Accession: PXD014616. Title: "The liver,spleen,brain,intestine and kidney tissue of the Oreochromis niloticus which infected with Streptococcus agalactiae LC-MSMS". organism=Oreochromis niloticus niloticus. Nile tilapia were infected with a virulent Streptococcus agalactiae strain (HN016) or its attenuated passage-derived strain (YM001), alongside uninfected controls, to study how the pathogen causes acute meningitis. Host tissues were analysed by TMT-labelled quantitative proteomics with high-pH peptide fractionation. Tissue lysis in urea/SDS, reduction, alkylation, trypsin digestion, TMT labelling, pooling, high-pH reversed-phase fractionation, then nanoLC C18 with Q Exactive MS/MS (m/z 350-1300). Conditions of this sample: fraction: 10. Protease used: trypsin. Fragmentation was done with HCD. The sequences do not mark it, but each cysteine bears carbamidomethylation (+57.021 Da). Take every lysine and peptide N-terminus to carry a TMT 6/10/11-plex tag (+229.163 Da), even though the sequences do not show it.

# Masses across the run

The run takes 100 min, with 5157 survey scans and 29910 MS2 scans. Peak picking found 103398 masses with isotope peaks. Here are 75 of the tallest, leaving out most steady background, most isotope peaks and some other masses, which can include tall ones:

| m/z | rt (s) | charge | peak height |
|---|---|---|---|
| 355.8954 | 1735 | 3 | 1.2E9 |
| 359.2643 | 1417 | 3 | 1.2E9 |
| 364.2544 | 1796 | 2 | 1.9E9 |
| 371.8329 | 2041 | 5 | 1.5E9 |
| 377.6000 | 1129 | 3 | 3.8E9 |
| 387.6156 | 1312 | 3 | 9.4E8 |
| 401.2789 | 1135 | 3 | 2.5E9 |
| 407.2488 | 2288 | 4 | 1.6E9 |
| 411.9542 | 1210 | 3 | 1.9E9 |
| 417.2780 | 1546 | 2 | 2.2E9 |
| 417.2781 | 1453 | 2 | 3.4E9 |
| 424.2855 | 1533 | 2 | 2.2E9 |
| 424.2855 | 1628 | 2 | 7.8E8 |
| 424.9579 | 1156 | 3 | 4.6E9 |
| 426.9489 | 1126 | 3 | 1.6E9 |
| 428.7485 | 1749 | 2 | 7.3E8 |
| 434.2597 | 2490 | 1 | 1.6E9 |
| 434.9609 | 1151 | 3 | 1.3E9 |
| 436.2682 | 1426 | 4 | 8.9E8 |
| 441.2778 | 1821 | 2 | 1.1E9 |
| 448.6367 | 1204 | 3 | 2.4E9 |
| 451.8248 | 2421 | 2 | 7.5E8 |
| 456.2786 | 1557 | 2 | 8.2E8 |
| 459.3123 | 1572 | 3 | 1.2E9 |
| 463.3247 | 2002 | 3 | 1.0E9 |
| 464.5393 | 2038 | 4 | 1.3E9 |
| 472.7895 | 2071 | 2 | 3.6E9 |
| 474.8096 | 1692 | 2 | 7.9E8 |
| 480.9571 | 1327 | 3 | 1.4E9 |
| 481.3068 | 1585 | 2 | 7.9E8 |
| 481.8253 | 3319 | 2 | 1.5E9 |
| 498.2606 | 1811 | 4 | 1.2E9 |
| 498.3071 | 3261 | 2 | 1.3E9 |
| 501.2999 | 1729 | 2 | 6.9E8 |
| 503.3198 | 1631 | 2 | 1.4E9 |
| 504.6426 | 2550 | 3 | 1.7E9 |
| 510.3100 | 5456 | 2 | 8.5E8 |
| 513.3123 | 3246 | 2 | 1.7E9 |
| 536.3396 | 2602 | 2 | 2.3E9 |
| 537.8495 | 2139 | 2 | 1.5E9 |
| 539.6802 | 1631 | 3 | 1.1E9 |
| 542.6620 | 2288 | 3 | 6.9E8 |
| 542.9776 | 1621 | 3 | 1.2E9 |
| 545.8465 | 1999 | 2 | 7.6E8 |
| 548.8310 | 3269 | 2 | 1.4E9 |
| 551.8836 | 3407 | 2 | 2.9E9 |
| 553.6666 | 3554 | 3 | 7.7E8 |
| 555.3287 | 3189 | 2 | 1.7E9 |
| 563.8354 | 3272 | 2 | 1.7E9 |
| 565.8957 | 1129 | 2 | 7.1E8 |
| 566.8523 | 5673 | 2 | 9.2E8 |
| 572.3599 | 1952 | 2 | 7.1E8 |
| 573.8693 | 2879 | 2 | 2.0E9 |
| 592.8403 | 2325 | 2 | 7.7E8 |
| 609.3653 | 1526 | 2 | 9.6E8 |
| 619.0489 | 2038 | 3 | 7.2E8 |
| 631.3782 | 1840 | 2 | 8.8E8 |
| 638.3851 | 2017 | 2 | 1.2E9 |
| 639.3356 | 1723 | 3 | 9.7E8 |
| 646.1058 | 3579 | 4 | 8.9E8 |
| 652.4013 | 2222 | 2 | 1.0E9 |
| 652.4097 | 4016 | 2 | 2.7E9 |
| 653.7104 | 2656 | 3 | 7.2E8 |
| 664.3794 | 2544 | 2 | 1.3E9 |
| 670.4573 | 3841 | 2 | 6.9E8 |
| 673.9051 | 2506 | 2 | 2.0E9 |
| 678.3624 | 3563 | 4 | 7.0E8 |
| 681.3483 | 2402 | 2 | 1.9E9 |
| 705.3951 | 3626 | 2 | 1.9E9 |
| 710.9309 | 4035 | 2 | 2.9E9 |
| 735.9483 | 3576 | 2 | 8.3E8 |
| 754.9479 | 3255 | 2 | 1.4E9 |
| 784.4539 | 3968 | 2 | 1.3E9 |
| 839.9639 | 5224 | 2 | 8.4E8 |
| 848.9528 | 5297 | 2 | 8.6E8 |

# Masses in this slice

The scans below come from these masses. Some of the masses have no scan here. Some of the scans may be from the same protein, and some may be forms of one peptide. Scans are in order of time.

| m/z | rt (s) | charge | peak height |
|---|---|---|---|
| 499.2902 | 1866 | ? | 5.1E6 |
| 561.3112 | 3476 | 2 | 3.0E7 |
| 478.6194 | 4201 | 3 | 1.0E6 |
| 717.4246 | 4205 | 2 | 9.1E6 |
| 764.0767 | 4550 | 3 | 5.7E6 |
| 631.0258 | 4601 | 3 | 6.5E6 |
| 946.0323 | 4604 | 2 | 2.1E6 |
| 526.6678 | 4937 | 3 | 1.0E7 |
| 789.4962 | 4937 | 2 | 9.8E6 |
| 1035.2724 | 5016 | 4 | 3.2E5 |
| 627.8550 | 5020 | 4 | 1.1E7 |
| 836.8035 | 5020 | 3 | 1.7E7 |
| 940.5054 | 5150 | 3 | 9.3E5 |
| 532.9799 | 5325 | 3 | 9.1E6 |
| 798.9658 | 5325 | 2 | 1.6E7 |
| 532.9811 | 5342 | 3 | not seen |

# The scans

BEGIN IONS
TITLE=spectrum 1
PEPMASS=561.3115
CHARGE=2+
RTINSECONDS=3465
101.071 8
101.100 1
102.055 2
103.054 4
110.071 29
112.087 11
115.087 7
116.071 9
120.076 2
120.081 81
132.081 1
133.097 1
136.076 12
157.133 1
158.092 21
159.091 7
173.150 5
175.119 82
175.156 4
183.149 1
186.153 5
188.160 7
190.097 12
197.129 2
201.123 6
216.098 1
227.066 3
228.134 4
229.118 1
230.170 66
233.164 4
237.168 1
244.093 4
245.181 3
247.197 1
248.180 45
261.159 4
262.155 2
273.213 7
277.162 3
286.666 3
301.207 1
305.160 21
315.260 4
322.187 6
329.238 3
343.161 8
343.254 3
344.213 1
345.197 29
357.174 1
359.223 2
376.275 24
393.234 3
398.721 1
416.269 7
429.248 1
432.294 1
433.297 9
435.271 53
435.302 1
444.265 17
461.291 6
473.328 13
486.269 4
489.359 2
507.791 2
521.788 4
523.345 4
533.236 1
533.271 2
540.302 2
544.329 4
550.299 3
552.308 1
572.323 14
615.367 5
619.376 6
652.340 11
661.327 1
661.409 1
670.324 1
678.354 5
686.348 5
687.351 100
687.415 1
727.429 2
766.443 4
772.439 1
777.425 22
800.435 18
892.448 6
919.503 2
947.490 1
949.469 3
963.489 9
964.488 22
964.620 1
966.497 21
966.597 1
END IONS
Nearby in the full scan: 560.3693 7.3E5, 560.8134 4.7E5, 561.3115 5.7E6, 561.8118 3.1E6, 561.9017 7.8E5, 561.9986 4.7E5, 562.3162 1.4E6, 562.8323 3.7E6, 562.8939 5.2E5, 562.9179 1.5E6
First choice: DVQDIFR (prob. 99%)
Source protein: RNA helicase (DDX39A, A0A669EAW7)
Matched peaks: 101.071 (imm. Q); 112.087 (imm. R-NH3); 120.081 (imm. F); 158.092 (y1-NH3); 175.119 (y1); 201.123 (DI-CO internal); 216.098 (QD-CO internal); 228.134 (VQ internal); 229.118 (DI internal); 230.170 (whole tag); 233.164 (IF-CO internal); 244.093 (QD internal); 261.159 (IF internal); 305.160 (y2-NH3); 322.187 (y2); 343.161 (VQD internal); 345.197 (b1); 357.174 (QDI internal); 416.269 (a2); 435.271 (y3); 444.265 (b2); 533.271 (y4-NH3); 544.329 (a3); 550.299 (y4); 552.308 (p-H2O 2+); 572.323 (b3); 661.327 (y5-NH3); 670.324 (b4-NH3); 678.354 (y5); 687.351 (b4); 772.439 (a5); 777.425 (y6); 800.435 (b5)

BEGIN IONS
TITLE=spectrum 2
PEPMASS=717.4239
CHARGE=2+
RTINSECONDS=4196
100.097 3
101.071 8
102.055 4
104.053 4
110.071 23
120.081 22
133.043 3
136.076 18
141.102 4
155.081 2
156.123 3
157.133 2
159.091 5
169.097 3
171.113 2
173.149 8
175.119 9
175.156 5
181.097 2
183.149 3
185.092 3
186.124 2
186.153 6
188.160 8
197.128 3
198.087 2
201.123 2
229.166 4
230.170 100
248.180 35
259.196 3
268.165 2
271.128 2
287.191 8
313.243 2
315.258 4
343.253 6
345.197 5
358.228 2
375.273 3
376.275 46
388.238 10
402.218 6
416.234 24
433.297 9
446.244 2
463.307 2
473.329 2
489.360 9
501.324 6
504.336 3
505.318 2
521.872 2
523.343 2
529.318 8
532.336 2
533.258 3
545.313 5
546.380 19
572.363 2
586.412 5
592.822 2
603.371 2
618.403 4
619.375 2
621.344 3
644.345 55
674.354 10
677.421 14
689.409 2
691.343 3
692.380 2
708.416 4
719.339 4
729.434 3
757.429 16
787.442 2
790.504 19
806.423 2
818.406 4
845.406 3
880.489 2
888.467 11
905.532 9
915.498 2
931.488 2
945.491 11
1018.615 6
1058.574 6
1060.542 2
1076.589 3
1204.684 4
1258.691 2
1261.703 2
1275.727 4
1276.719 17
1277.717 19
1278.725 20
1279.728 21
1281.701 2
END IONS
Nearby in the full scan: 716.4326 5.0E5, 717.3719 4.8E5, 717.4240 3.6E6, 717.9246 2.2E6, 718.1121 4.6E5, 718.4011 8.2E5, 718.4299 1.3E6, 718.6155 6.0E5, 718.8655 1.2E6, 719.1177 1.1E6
First choice: GEIDIMGLK (prob. 85%) / GEIDLMGLK (prob. 15%)
Source protein: Allograft inflammatory factor 1 (AIF1, I3J3U9)
Matched peaks (best match): 102.055 (imm. E); 104.053 (imm. M); 230.170 (whole tag); 259.196 (a1); 287.191 (b1); 376.275 (y1); 388.238 (a2); 416.234 (b2); 489.360 (y2); 501.324 (a3); 529.318 (b3); 546.380 (y3); 644.345 (b4); 677.421 (y4); 708.416 (p-H2O 2+); 729.434 (a5); 757.429 (b5); 790.504 (y5); 888.467 (b6); 905.532 (y6); 945.491 (b7); 1018.615 (y7); 1058.574 (b8)

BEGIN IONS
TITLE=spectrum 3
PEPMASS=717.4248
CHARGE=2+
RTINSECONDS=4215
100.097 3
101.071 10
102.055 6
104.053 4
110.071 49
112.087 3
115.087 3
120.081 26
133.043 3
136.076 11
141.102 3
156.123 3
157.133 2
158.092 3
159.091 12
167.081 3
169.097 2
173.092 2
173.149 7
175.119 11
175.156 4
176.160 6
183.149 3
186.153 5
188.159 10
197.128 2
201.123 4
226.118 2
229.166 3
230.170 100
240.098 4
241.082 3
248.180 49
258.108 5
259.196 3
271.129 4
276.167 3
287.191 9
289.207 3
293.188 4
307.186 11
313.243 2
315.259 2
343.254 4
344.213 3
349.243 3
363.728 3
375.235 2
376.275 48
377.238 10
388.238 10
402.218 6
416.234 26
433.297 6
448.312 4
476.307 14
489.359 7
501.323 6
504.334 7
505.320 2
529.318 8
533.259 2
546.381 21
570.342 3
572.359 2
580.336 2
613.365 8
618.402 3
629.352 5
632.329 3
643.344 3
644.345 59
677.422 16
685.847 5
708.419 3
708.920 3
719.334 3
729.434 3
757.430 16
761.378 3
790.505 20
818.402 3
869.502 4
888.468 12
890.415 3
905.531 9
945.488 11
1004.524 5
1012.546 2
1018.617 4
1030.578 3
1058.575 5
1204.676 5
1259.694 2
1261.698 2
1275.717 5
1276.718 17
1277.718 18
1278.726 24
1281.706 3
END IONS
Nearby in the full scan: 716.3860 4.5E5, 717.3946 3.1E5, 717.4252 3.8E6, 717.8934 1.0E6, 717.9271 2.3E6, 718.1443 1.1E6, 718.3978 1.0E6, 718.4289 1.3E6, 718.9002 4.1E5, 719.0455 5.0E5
Same precursor as scan 2 and at about the same time. The peaks in common include scan 2's b8, y1, y2, y3, y4, y5, y6 and y7.
First choice: GEIDIMGLK (prob. 85%) / GEIDLMGLK (prob. 15%)
Source protein: Allograft inflammatory factor 1 (AIF1, I3J3U9)
Matched peaks (best match): 102.055 (imm. E); 104.053 (imm. M); 230.170 (whole tag); 259.196 (a1); 287.191 (b1); 376.275 (y1); 388.238 (a2); 416.234 (b2); 489.359 (y2); 501.323 (a3); 529.318 (b3); 546.381 (y3); 644.345 (b4); 677.422 (y4); 708.419 (p-H2O 2+); 708.920 (p-H2O 2+ iso1); 729.434 (a5); 757.430 (b5); 790.505 (y5); 888.468 (b6); 905.531 (y6); 945.488 (b7); 1018.617 (y7); 1030.578 (a8); 1058.575 (b8)

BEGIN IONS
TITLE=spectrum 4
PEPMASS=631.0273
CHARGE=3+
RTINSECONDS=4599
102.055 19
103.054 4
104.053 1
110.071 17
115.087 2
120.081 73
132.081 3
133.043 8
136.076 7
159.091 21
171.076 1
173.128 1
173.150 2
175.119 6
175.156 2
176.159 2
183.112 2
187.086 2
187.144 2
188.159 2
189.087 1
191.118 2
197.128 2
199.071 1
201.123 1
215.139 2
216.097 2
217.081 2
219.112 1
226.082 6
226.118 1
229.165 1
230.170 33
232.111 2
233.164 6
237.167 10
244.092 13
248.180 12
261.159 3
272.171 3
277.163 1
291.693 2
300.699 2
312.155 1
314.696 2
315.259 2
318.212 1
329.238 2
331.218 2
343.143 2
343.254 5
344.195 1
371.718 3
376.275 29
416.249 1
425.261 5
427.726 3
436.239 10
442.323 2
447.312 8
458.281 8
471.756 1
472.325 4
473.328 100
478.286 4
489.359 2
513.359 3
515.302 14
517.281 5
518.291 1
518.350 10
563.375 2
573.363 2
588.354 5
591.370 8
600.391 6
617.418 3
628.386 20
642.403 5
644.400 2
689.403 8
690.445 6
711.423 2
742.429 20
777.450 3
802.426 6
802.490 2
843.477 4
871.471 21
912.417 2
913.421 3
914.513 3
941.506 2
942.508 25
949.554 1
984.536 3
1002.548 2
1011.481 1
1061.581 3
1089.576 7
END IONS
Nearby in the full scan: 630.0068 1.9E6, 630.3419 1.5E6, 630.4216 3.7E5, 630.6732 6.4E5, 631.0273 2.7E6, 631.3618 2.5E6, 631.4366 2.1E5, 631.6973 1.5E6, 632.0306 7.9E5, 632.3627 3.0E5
First choice: LN(deam)GINEAFLTDPK (prob. 99%)
Source protein: Allograft inflammatory factor 1 (AIF1, I3J3U9)
Matched peaks: 102.055 (imm. E); 120.081 (imm. F); 187.144 (LT-CO internal); 189.087 (TD-CO internal); 191.118 (AF-CO internal); 197.128 (LT-H2O internal); 199.071 (TD-H2O internal); 215.139 (LT internal); 216.097 (NE-CO internal); 217.081 (TD internal); 219.112 (AF internal); 226.082 (NE-H2O internal); 230.170 (whole tag); 233.164 (FL-CO internal); 237.167 (y2 2+); 244.092 (NE internal); 261.159 (FL internal); 315.259 (a1); 343.254 (b1); 376.275 (y1); 458.281 (b2); 473.328 (y2); 515.302 (b3); 588.354 (y3); 600.391 (a4); 628.386 (b4); 689.403 (y4); 742.429 (b5); 802.490 (y5); 843.477 (a6); 871.471 (b6); 914.513 (a7); 942.508 (b7); 949.554 (y6); 1061.581 (a8); 1089.576 (b8)

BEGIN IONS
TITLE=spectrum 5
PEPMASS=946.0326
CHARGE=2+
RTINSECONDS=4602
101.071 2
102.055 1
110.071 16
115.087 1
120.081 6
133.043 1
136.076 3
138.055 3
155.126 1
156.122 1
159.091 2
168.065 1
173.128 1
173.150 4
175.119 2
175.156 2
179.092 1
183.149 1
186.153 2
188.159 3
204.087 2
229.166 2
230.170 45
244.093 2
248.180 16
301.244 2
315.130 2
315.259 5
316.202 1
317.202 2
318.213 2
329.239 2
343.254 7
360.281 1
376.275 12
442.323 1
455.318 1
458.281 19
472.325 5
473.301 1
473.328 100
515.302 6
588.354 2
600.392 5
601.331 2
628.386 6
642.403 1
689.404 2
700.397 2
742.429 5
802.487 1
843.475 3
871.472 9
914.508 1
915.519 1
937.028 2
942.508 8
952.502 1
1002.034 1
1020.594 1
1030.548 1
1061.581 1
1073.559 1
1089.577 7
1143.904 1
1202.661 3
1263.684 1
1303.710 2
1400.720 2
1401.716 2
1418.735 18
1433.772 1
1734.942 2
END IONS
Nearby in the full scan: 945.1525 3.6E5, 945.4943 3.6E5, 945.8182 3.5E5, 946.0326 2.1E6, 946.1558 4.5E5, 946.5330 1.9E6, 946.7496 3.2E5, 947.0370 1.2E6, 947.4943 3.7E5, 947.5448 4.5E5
The same neutral mass as scan 4, at another charge and at about the same time. Recurring here: that scan's b6, b7, b8, y1, y2, y3, y4 and y5.
First choice: LN(deam)GINEAFLTDPK (prob. 99%)
Source protein: Allograft inflammatory factor 1 (AIF1, I3J3U9)
Matched peaks: 102.055 (imm. E); 120.081 (imm. F); 230.170 (whole tag); 244.093 (NE internal); 315.130 (NEA internal); 315.259 (a1); 343.254 (b1); 376.275 (y1); 455.318 (y2-H2O); 458.281 (b2); 473.328 (y2); 515.302 (b3); 588.354 (y3); 600.392 (a4); 628.386 (b4); 689.404 (y4); 742.429 (b5); 802.487 (y5); 843.475 (a6); 871.472 (b6); 914.508 (a7); 937.028 (p-H2O 2+); 942.508 (b7); 1020.594 (y7); 1061.581 (a8); 1089.577 (b8); 1202.661 (b9); 1263.684 (y9); 1303.710 (b10); 1400.720 (b11-H2O); 1401.716 (b11-NH3); 1418.735 (b11); 1433.772 (y11)

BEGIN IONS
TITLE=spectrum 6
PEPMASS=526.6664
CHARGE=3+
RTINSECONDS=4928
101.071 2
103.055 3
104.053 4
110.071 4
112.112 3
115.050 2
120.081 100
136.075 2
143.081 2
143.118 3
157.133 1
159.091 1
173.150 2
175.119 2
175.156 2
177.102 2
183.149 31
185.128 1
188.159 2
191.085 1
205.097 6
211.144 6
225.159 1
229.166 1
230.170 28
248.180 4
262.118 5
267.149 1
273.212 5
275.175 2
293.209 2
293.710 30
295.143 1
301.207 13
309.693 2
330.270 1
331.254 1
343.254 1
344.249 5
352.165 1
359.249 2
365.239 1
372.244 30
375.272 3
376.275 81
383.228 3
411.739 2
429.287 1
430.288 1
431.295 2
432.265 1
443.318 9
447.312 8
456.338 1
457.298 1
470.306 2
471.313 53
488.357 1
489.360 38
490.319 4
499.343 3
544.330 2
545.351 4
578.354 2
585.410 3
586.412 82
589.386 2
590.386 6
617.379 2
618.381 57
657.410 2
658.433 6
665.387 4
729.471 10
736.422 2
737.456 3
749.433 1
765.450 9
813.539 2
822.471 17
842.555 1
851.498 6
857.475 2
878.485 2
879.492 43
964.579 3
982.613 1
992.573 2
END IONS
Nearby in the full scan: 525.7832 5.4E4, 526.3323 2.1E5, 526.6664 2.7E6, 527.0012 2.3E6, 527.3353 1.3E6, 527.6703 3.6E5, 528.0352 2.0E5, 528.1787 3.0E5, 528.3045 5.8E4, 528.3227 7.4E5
First choice: AAVFFGGLPIK (prob. 99%)
Source protein: RNA helicase (DDX39A, A0A669EAW7)
Matched peaks: 115.050 (GG internal); 120.081 (imm. F); 177.102 (FG-CO internal); 183.149 (LP-CO internal); 205.097 (FG internal); 211.144 (LP internal); 230.170 (whole tag); 262.118 (FGG internal); 267.149 (FF-CO internal); 273.212 (a1); 293.710 (y3 2+); 295.143 (FF internal); 301.207 (b1); 344.249 (a2); 352.165 (FFG internal); 359.249 (y1-NH3); 372.244 (b2); 376.275 (y1); 443.318 (a3); 471.313 (b3); 489.360 (y2); 586.412 (y3); 590.386 (a4); 618.381 (b4); 737.456 (a5); 765.450 (b5); 813.539 (y6); 822.471 (b6); 851.498 (a7); 879.492 (b7); 964.579 (a8); 992.573 (b8)

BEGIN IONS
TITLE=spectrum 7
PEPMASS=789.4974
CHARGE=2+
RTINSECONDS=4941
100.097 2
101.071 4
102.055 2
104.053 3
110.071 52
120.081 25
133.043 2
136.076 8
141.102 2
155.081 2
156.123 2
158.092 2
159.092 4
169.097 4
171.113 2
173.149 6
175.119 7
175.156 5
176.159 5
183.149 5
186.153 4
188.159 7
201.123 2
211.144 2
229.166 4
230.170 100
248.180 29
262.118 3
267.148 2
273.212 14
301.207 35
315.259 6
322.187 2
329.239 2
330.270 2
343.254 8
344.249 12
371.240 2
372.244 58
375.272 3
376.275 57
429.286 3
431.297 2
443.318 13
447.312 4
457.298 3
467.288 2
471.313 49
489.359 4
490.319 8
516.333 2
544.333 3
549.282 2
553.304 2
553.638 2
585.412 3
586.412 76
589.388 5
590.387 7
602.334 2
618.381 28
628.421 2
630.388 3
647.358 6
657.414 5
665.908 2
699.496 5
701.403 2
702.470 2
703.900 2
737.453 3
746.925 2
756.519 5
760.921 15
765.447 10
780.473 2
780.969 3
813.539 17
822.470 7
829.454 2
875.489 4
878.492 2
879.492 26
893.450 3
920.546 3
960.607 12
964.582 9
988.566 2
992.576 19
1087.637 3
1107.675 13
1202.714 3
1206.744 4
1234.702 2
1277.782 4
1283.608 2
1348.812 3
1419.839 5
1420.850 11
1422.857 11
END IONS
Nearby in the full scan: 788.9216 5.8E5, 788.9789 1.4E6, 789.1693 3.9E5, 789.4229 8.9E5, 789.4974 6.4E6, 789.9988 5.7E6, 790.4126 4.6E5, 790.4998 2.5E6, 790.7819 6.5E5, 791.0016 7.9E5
Same neutral mass as scan 6, at another charge and at about the same time. The peaks in common include that scan's b5, b6, b7, b8, y1, y2, y3 and y6.
First choice: AAVFFGGLPIK (prob. 99%)
Source protein: RNA helicase (DDX39A, A0A669EAW7)
Matched peaks: 120.081 (imm. F); 171.113 (AV internal); 183.149 (LP-CO internal); 211.144 (LP internal); 230.170 (whole tag); 262.118 (FGG internal); 273.212 (a1); 301.207 (b1); 344.249 (a2); 372.244 (b2); 376.275 (y1); 443.318 (a3); 471.313 (b3); 489.359 (y2); 586.412 (y3); 590.387 (a4); 618.381 (b4); 699.496 (y4); 737.453 (a5); 756.519 (y5); 765.447 (b5); 813.539 (y6); 822.470 (b6); 879.492 (b7); 960.607 (y7); 964.582 (a8); 992.576 (b8); 1107.675 (y8); 1202.714 (b10); 1206.744 (y9); 1277.782 (y10)

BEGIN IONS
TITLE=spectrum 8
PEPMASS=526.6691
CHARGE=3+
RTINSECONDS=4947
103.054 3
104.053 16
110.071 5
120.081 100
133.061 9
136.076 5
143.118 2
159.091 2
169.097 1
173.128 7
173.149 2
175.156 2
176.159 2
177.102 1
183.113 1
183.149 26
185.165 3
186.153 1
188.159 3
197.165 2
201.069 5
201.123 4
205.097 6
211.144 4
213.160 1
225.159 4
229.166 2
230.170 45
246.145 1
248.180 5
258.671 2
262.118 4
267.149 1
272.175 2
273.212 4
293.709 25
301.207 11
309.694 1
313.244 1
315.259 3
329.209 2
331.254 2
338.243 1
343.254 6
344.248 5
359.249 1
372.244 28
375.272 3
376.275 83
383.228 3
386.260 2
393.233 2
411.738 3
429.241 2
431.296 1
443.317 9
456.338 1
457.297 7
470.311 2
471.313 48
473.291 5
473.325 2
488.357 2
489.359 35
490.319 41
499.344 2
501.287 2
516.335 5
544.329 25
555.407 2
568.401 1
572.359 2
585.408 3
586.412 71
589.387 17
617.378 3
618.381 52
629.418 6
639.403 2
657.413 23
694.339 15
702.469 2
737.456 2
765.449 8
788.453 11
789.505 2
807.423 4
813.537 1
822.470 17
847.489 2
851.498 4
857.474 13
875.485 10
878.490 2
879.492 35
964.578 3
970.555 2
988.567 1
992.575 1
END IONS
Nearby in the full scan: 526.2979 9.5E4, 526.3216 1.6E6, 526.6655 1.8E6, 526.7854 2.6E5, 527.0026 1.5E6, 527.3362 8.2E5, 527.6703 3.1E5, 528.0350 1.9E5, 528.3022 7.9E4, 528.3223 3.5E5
The same neutral mass as scan 7, in a different charge state and at about the same time. Recurring here: scan 7's b5, b6, b7, b8, y1, y2, y3 and y6.
First choice: AAVFFGGLPIK (prob. 90%)
Source protein: RNA helicase (DDX39A, A0A669EAW7)
Matched peaks: 120.081 (imm. F); 177.102 (FG-CO internal); 183.149 (LP-CO internal); 205.097 (FG internal); 211.144 (LP internal); 230.170 (whole tag); 262.118 (FGG internal); 273.212 (a1); 293.709 (y3 2+); 301.207 (b1); 344.248 (a2); 359.249 (y1-NH3); 372.244 (b2); 376.275 (y1); 443.317 (a3); 471.313 (b3); 489.359 (y2); 568.401 (y3-H2O); 586.412 (y3); 618.381 (b4); 737.456 (a5); 765.449 (b5); 813.537 (y6); 822.470 (b6); 851.498 (a7); 879.492 (b7); 964.578 (a8); 992.575 (b8)

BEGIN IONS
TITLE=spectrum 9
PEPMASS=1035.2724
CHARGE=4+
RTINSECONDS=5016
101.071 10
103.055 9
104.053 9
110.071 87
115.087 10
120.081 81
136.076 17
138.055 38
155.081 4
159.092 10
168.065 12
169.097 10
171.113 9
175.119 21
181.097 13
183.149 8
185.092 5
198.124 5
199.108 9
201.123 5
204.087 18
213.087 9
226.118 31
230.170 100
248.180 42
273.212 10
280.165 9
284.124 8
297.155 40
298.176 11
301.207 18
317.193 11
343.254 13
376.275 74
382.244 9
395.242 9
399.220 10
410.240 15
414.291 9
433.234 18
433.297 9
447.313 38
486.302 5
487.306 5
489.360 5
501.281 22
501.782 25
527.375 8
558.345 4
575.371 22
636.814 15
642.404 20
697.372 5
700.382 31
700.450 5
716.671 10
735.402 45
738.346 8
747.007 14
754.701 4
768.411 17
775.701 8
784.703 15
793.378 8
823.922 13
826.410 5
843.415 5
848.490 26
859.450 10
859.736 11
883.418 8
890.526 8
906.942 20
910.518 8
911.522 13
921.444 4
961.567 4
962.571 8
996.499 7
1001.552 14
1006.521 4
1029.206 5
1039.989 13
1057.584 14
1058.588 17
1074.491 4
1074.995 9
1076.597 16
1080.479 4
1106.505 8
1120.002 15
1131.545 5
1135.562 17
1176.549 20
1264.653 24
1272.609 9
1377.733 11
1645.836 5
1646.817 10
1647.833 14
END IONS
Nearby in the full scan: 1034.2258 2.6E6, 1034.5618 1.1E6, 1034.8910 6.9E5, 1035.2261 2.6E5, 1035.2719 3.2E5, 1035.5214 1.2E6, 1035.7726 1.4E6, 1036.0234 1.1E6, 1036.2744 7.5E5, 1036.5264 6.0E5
First choice: AIIDCGFEHPSEVQHECIPQAILGMDILCQAK (prob. 99%)
Source protein: RNA helicase (DDX39A, A0A669EAW7)
Matched peaks: 101.071 (imm. Q); 104.053 (imm. M); 110.071 (imm. H); 120.081 (imm. F); 171.113 (LG internal); 185.092 (PS internal); 198.124 (PQ-CO internal); 226.118 (PQ internal); 230.170 (whole tag); 273.212 (a1); 297.155 (PQA internal); 301.207 (b1); 376.275 (y1); 410.240 (IPQA internal); 414.291 (b2); 447.313 (y2); 527.375 (b3); 558.345 (y3-NH3); 575.371 (y3); 636.814 (b9 2+); 642.404 (b4); 735.402 (y4); 747.007 (b17 3+); 784.703 (b18 3+); 793.378 (b12 2+); 848.490 (y5); 859.450 (b6); 859.736 (b20 3+); 883.418 (b21 3+); 906.942 (b14 2+); 961.567 (y6); 1006.521 (b7); 1039.989 (b16 2+); 1058.588 (y7-H2O); 1076.597 (y7); 1120.002 (b17 2+); 1135.562 (b8); 1176.549 (b18 2+); 1264.653 (y9); 1272.609 (b9); 1377.733 (y10)

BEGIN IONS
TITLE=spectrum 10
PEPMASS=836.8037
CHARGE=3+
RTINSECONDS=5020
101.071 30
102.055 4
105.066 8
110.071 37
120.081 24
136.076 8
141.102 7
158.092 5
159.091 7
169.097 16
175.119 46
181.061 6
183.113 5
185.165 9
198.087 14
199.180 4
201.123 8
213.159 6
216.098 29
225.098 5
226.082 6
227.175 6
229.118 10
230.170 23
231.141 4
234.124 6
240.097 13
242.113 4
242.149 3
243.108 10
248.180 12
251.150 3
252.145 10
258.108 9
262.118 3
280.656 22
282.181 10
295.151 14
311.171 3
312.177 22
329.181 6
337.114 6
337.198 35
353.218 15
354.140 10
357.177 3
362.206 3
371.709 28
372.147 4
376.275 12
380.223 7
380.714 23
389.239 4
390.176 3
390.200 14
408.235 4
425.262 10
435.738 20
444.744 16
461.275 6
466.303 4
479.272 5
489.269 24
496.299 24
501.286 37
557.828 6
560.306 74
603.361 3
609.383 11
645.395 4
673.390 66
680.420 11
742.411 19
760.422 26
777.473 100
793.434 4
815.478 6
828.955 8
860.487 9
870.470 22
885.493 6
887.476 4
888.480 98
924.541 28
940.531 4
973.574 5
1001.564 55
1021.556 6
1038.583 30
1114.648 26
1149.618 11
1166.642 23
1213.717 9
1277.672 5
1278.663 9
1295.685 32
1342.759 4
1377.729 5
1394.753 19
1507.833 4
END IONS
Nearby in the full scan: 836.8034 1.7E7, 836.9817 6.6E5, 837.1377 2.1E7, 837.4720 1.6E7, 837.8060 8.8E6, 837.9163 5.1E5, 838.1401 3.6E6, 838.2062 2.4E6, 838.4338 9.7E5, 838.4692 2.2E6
First choice: CVALSQLLVEQNFPAIAIHR (prob. 99%)
Source protein: RNA helicase (DDX39A, A0A669EAW7)
Matched peaks: 101.071 (imm. Q); 102.055 (imm. E); 110.071 (imm. H); 120.081 (imm. F); 141.102 (PA-CO internal); 158.092 (y1-NH3); 169.097 (PA internal); 175.119 (y1); 183.113 (LS-H2O internal); 185.165 (LV-CO internal); 198.087 (SQ-H2O internal); 199.180 (LL-CO internal); 201.123 (LS internal); 213.159 (LV internal); 216.098 (SQ internal); 227.175 (LL internal); 229.118 (VE internal); 230.170 (whole tag); 234.124 (NF-CO internal); 240.097 (EQ-H2O internal); 242.149 (QL internal); 243.108 (QN internal); 251.150 (IH internal); 258.108 (EQ internal); 262.118 (NF internal); 282.181 (PAI internal); 295.151 (y2-NH3); 311.171 (LSQ-H2O internal); 312.177 (y2); 329.181 (LSQ internal); 353.218 (PAIA internal); 357.177 (VEQ internal); 362.206 (a1); 389.239 (y7 2+); 390.176 (QNF internal); 390.200 (b1); 408.235 (y3-NH3); 425.262 (y3); 461.275 (a2); 466.303 (PAIAI internal); 479.272 (y4-NH3); 489.269 (b2); 496.299 (y4); 560.306 (b3); 603.361 (PAIAIH internal); 609.383 (y5); 645.395 (a4); 673.390 (b4); 680.420 (y6); 742.411 (b5-H2O); 760.422 (b5); 777.473 (y7); 860.487 (a6); 870.470 (b6-H2O); 888.480 (b6); 924.541 (y8); 973.574 (a7); 1001.564 (b7); 1021.556 (y9-NH3); 1038.583 (y9); 1114.648 (b8); 1149.618 (y10-NH3); 1166.642 (y10); 1213.717 (b9); 1277.672 (y11-H2O); 1278.663 (y11-NH3); 1295.685 (y11); 1342.759 (b10); 1377.729 (y12-NH3); 1394.753 (y12); 1507.833 (y13)

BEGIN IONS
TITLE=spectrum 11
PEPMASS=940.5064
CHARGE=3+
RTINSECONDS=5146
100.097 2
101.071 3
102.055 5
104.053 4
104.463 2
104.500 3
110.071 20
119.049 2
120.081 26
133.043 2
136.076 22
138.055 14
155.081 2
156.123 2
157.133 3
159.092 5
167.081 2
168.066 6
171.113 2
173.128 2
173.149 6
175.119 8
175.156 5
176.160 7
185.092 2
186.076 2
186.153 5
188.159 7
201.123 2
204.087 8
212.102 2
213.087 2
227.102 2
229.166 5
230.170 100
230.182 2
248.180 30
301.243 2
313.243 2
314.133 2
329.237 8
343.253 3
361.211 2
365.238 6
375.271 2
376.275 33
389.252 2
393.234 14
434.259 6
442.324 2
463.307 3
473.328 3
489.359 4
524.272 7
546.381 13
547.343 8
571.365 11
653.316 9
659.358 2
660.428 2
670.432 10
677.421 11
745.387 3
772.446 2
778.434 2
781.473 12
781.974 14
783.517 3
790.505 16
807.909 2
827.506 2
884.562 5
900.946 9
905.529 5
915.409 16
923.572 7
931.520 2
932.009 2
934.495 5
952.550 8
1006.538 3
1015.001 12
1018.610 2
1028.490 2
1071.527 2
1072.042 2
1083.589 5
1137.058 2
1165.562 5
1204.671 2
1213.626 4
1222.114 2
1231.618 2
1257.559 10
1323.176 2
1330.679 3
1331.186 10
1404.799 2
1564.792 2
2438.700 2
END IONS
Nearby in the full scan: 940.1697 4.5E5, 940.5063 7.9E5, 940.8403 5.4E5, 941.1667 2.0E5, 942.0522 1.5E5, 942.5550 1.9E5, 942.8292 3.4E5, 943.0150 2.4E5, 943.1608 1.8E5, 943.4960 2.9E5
First choice: YMEFDLNDKGEIDIMGLK picked at isotope +1 (prob. 99%)
Source protein: Allograft inflammatory factor 1 (AIF1, I3J3U9)
Matched peaks: 102.055 (imm. E); 104.053 (imm. M); 120.081 (imm. F); 136.076 (imm. Y); 230.170 (whole tag); 365.238 (a1); 376.275 (y1); 393.234 (b1); 489.359 (y2); 524.272 (b2); 546.381 (y3); 653.316 (b3); 659.358 (DKGE internal); 677.421 (y4); 781.473 (y10 2+); 781.974 (y10 2+ iso1); 790.505 (y5); 807.909 (b9 2+); 900.946 (b11 2+); 905.529 (y6); 915.409 (b5); 934.495 (p-NH3 3+); 952.550 (y13 2+); 1015.001 (b13 2+); 1018.610 (y7); 1028.490 (b6); 1071.527 (b14 2+); 1083.589 (y15 2+); 1137.058 (b15 2+); 1165.562 (b16 2+); 1204.671 (y9); 1213.626 (y17 2+); 1222.114 (b17 2+); 1257.559 (b8)

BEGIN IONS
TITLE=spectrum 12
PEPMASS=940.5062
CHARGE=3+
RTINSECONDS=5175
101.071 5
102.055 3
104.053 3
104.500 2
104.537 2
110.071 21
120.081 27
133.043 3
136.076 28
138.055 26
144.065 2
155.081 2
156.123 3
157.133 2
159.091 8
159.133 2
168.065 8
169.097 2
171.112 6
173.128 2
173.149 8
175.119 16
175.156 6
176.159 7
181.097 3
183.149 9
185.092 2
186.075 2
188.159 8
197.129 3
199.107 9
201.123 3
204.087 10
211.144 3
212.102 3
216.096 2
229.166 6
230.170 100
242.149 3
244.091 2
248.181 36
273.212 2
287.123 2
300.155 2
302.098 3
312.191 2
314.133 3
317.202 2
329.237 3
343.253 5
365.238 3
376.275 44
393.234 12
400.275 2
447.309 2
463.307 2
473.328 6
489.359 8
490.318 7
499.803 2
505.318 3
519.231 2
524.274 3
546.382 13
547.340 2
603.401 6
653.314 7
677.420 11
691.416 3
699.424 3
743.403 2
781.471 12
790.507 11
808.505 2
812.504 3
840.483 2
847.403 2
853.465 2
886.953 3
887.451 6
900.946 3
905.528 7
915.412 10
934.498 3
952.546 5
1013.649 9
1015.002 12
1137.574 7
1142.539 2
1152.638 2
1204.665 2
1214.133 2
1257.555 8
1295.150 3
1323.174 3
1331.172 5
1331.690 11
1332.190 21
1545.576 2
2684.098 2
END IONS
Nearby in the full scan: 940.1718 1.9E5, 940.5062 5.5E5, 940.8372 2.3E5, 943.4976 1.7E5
First choice: YMEFDLNDKGEIDIMGLK picked at isotope +1 (prob. 99%)
Source protein: Allograft inflammatory factor 1 (AIF1, I3J3U9)
Matched peaks: 102.055 (imm. E); 104.053 (imm. M); 120.081 (imm. F); 136.076 (imm. Y); 230.170 (whole tag); 300.155 (GEI internal); 365.238 (a1); 376.275 (y1); 393.234 (b1); 489.359 (y2); 524.274 (b2); 546.382 (y3); 653.314 (b3); 677.420 (y4); 781.471 (y10 2+); 790.507 (y5); 900.946 (b11 2+); 905.528 (y6); 915.412 (b5); 934.498 (p-NH3 3+); 952.546 (y13 2+); 1015.002 (b13 2+); 1142.539 (b7); 1204.665 (y9); 1257.555 (b8)

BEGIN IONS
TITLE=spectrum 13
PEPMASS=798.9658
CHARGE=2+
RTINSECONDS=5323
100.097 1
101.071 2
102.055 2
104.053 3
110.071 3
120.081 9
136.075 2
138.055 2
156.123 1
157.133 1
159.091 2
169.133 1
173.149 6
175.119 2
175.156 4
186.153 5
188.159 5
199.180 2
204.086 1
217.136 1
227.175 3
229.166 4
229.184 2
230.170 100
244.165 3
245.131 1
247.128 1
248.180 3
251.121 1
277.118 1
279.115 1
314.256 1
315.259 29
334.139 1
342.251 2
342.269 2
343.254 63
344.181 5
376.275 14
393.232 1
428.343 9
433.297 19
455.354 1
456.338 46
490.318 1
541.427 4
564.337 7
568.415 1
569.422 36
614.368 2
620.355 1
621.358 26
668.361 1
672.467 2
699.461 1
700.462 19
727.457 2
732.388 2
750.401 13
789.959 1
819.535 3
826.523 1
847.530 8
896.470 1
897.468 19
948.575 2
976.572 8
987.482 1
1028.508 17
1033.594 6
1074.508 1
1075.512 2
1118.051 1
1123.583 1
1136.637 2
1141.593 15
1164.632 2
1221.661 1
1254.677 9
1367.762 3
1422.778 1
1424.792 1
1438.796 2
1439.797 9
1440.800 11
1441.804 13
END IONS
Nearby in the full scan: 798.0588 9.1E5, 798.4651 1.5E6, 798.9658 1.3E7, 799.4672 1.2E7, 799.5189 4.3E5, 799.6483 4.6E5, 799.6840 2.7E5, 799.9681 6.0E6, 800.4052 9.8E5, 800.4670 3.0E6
First choice: LILMFEGMGK (prob. 99%)
Source protein: Allograft inflammatory factor 1 (AIF1, I3J3U9)
Matched peaks: 102.055 (imm. E); 104.053 (imm. M); 120.081 (imm. F); 199.180 (IL-CO internal); 217.136 (LM-CO internal); 227.175 (IL internal); 230.170 (whole tag); 245.131 (LM internal); 251.121 (MF-CO internal); 277.118 (FE internal); 279.115 (MF internal); 315.259 (a1); 334.139 (FEG internal); 343.254 (b1); 376.275 (y1); 428.343 (a2); 433.297 (y2); 456.338 (b2); 541.427 (a3); 564.337 (y3); 569.422 (b3); 621.358 (y4); 672.467 (a4); 700.462 (b4); 732.388 (y5-H2O); 750.401 (y5); 789.959 (p-H2O 2+); 819.535 (a5); 847.530 (b5); 897.468 (y6); 948.575 (a6); 976.572 (b6); 1028.508 (y7); 1033.594 (b7); 1123.583 (y8-H2O); 1136.637 (a8); 1141.593 (y8); 1164.632 (b8); 1221.661 (b9); 1254.677 (y9)

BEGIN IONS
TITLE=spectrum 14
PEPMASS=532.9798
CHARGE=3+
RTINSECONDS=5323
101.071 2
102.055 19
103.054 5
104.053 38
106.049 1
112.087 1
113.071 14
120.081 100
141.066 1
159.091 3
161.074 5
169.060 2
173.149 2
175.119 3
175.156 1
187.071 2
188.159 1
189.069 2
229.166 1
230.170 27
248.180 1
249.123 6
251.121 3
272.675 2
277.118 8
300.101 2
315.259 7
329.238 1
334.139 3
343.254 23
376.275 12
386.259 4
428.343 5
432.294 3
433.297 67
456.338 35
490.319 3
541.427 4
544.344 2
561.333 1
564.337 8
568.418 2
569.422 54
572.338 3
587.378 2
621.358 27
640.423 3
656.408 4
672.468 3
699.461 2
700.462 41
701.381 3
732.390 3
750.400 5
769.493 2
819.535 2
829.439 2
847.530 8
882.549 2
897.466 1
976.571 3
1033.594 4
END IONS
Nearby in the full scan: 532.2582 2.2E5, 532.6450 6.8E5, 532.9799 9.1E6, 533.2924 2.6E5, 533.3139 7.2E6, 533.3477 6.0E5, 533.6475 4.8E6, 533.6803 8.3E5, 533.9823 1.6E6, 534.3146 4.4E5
The same neutral mass as scan 13, in a different charge state and at about the same time. Recurring here: that scan's b6, b7, y1, y2, y3, y4, y5 and y6.
First choice: LILMFEGMGK (prob. 99%)
Source protein: Allograft inflammatory factor 1 (AIF1, I3J3U9)
Matched peaks: 102.055 (imm. E); 104.053 (imm. M); 120.081 (imm. F); 161.074 (GM-CO internal); 169.060 (EG-H2O internal); 187.071 (EG internal); 189.069 (GM internal); 230.170 (whole tag); 249.123 (FE-CO internal); 277.118 (FE internal); 315.259 (a1); 334.139 (FEG internal); 343.254 (b1); 376.275 (y1); 428.343 (a2); 433.297 (y2); 456.338 (b2); 541.427 (a3); 564.337 (y3); 569.422 (b3); 621.358 (y4); 672.468 (a4); 700.462 (b4); 732.390 (y5-H2O); 750.400 (y5); 819.535 (a5); 847.530 (b5); 897.466 (y6); 976.571 (b6); 1033.594 (b7)

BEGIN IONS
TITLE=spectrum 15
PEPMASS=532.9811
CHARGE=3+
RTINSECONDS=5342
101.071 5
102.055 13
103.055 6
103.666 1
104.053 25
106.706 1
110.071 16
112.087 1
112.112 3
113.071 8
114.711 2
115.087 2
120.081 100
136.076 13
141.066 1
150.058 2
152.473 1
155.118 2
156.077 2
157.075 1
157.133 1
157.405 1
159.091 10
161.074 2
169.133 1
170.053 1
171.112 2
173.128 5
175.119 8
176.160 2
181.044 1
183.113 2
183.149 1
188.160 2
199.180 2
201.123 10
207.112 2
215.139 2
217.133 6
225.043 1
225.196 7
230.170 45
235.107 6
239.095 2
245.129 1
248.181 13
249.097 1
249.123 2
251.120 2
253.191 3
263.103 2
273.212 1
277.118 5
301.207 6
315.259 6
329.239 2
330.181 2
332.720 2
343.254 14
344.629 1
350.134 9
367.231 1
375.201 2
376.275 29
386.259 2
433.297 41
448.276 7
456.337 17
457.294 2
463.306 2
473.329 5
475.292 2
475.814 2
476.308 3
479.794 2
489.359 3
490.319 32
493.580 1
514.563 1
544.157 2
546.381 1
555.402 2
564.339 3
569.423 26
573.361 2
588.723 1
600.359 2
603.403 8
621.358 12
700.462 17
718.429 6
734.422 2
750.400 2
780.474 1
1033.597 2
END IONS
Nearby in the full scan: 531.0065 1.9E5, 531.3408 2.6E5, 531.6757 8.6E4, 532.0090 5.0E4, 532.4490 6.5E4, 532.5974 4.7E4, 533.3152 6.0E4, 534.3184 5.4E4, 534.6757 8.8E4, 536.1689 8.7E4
Same precursor as scan 14 and at about the same time. Shared peaks include that scan's b3, b4, b7, y1, y2, y3, y4 and y5.
First choice: LILMFEGMGK (prob. 99%)
Source protein: Allograft inflammatory factor 1 (AIF1, I3J3U9)
Matched peaks: 102.055 (imm. E); 104.053 (imm. M); 120.081 (imm. F); 230.170 (whole tag); 249.123 (FE-CO internal); 277.118 (FE internal); 315.259 (a1); 343.254 (b1); 376.275 (y1); 433.297 (y2); 456.337 (b2); 564.339 (y3); 569.423 (b3); 621.358 (y4); 700.462 (b4); 750.400 (y5); 1033.597 (b7)

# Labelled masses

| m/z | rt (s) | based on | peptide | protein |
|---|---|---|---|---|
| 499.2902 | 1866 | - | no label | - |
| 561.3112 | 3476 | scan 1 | DVQDIFR | DDX39A |
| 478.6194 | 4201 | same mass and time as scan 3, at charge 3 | GEIDIMGLK | AIF1 |
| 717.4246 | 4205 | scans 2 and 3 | GEIDIMGLK | AIF1 |
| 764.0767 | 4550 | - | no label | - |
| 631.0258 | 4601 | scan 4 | LN(deam)GINEAFLTDPK | AIF1 |
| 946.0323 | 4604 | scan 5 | LN(deam)GINEAFLTDPK | AIF1 |
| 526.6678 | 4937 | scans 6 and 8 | AAVFFGGLPIK | DDX39A |
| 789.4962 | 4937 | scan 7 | AAVFFGGLPIK | DDX39A |
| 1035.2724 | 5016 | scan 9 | AIIDCGFEHPSEVQHECIPQAILGMDILCQAK | DDX39A |
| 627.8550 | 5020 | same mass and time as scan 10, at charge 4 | CVALSQLLVEQNFPAIAIHR | DDX39A |
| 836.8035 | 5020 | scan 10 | CVALSQLLVEQNFPAIAIHR | DDX39A |
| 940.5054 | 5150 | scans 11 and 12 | YMEFDLNDKGEIDIMGLK picked at isotope +1 | AIF1 |
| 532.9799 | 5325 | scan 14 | LILMFEGMGK | AIF1 |
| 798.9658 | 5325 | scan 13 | LILMFEGMGK | AIF1 |
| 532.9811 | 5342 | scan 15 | LILMFEGMGK | AIF1 |

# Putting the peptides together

- Scans 1, 6, 7, 8, 9 and 10: 4 peptides of RNA helicase (DDX39A, A0A669EAW7). These scans cover residues 74-105, 160-170, 225-231 and 315-334 of its 443 residues.
- Scans 2, 3, 4, 5, 11, 12, 13, 14 and 15: 4 peptides of Allograft inflammatory factor 1 (AIF1, I3J3U9). These scans cover residues 30-42, 60-77 and 127-136 of its 155 residues.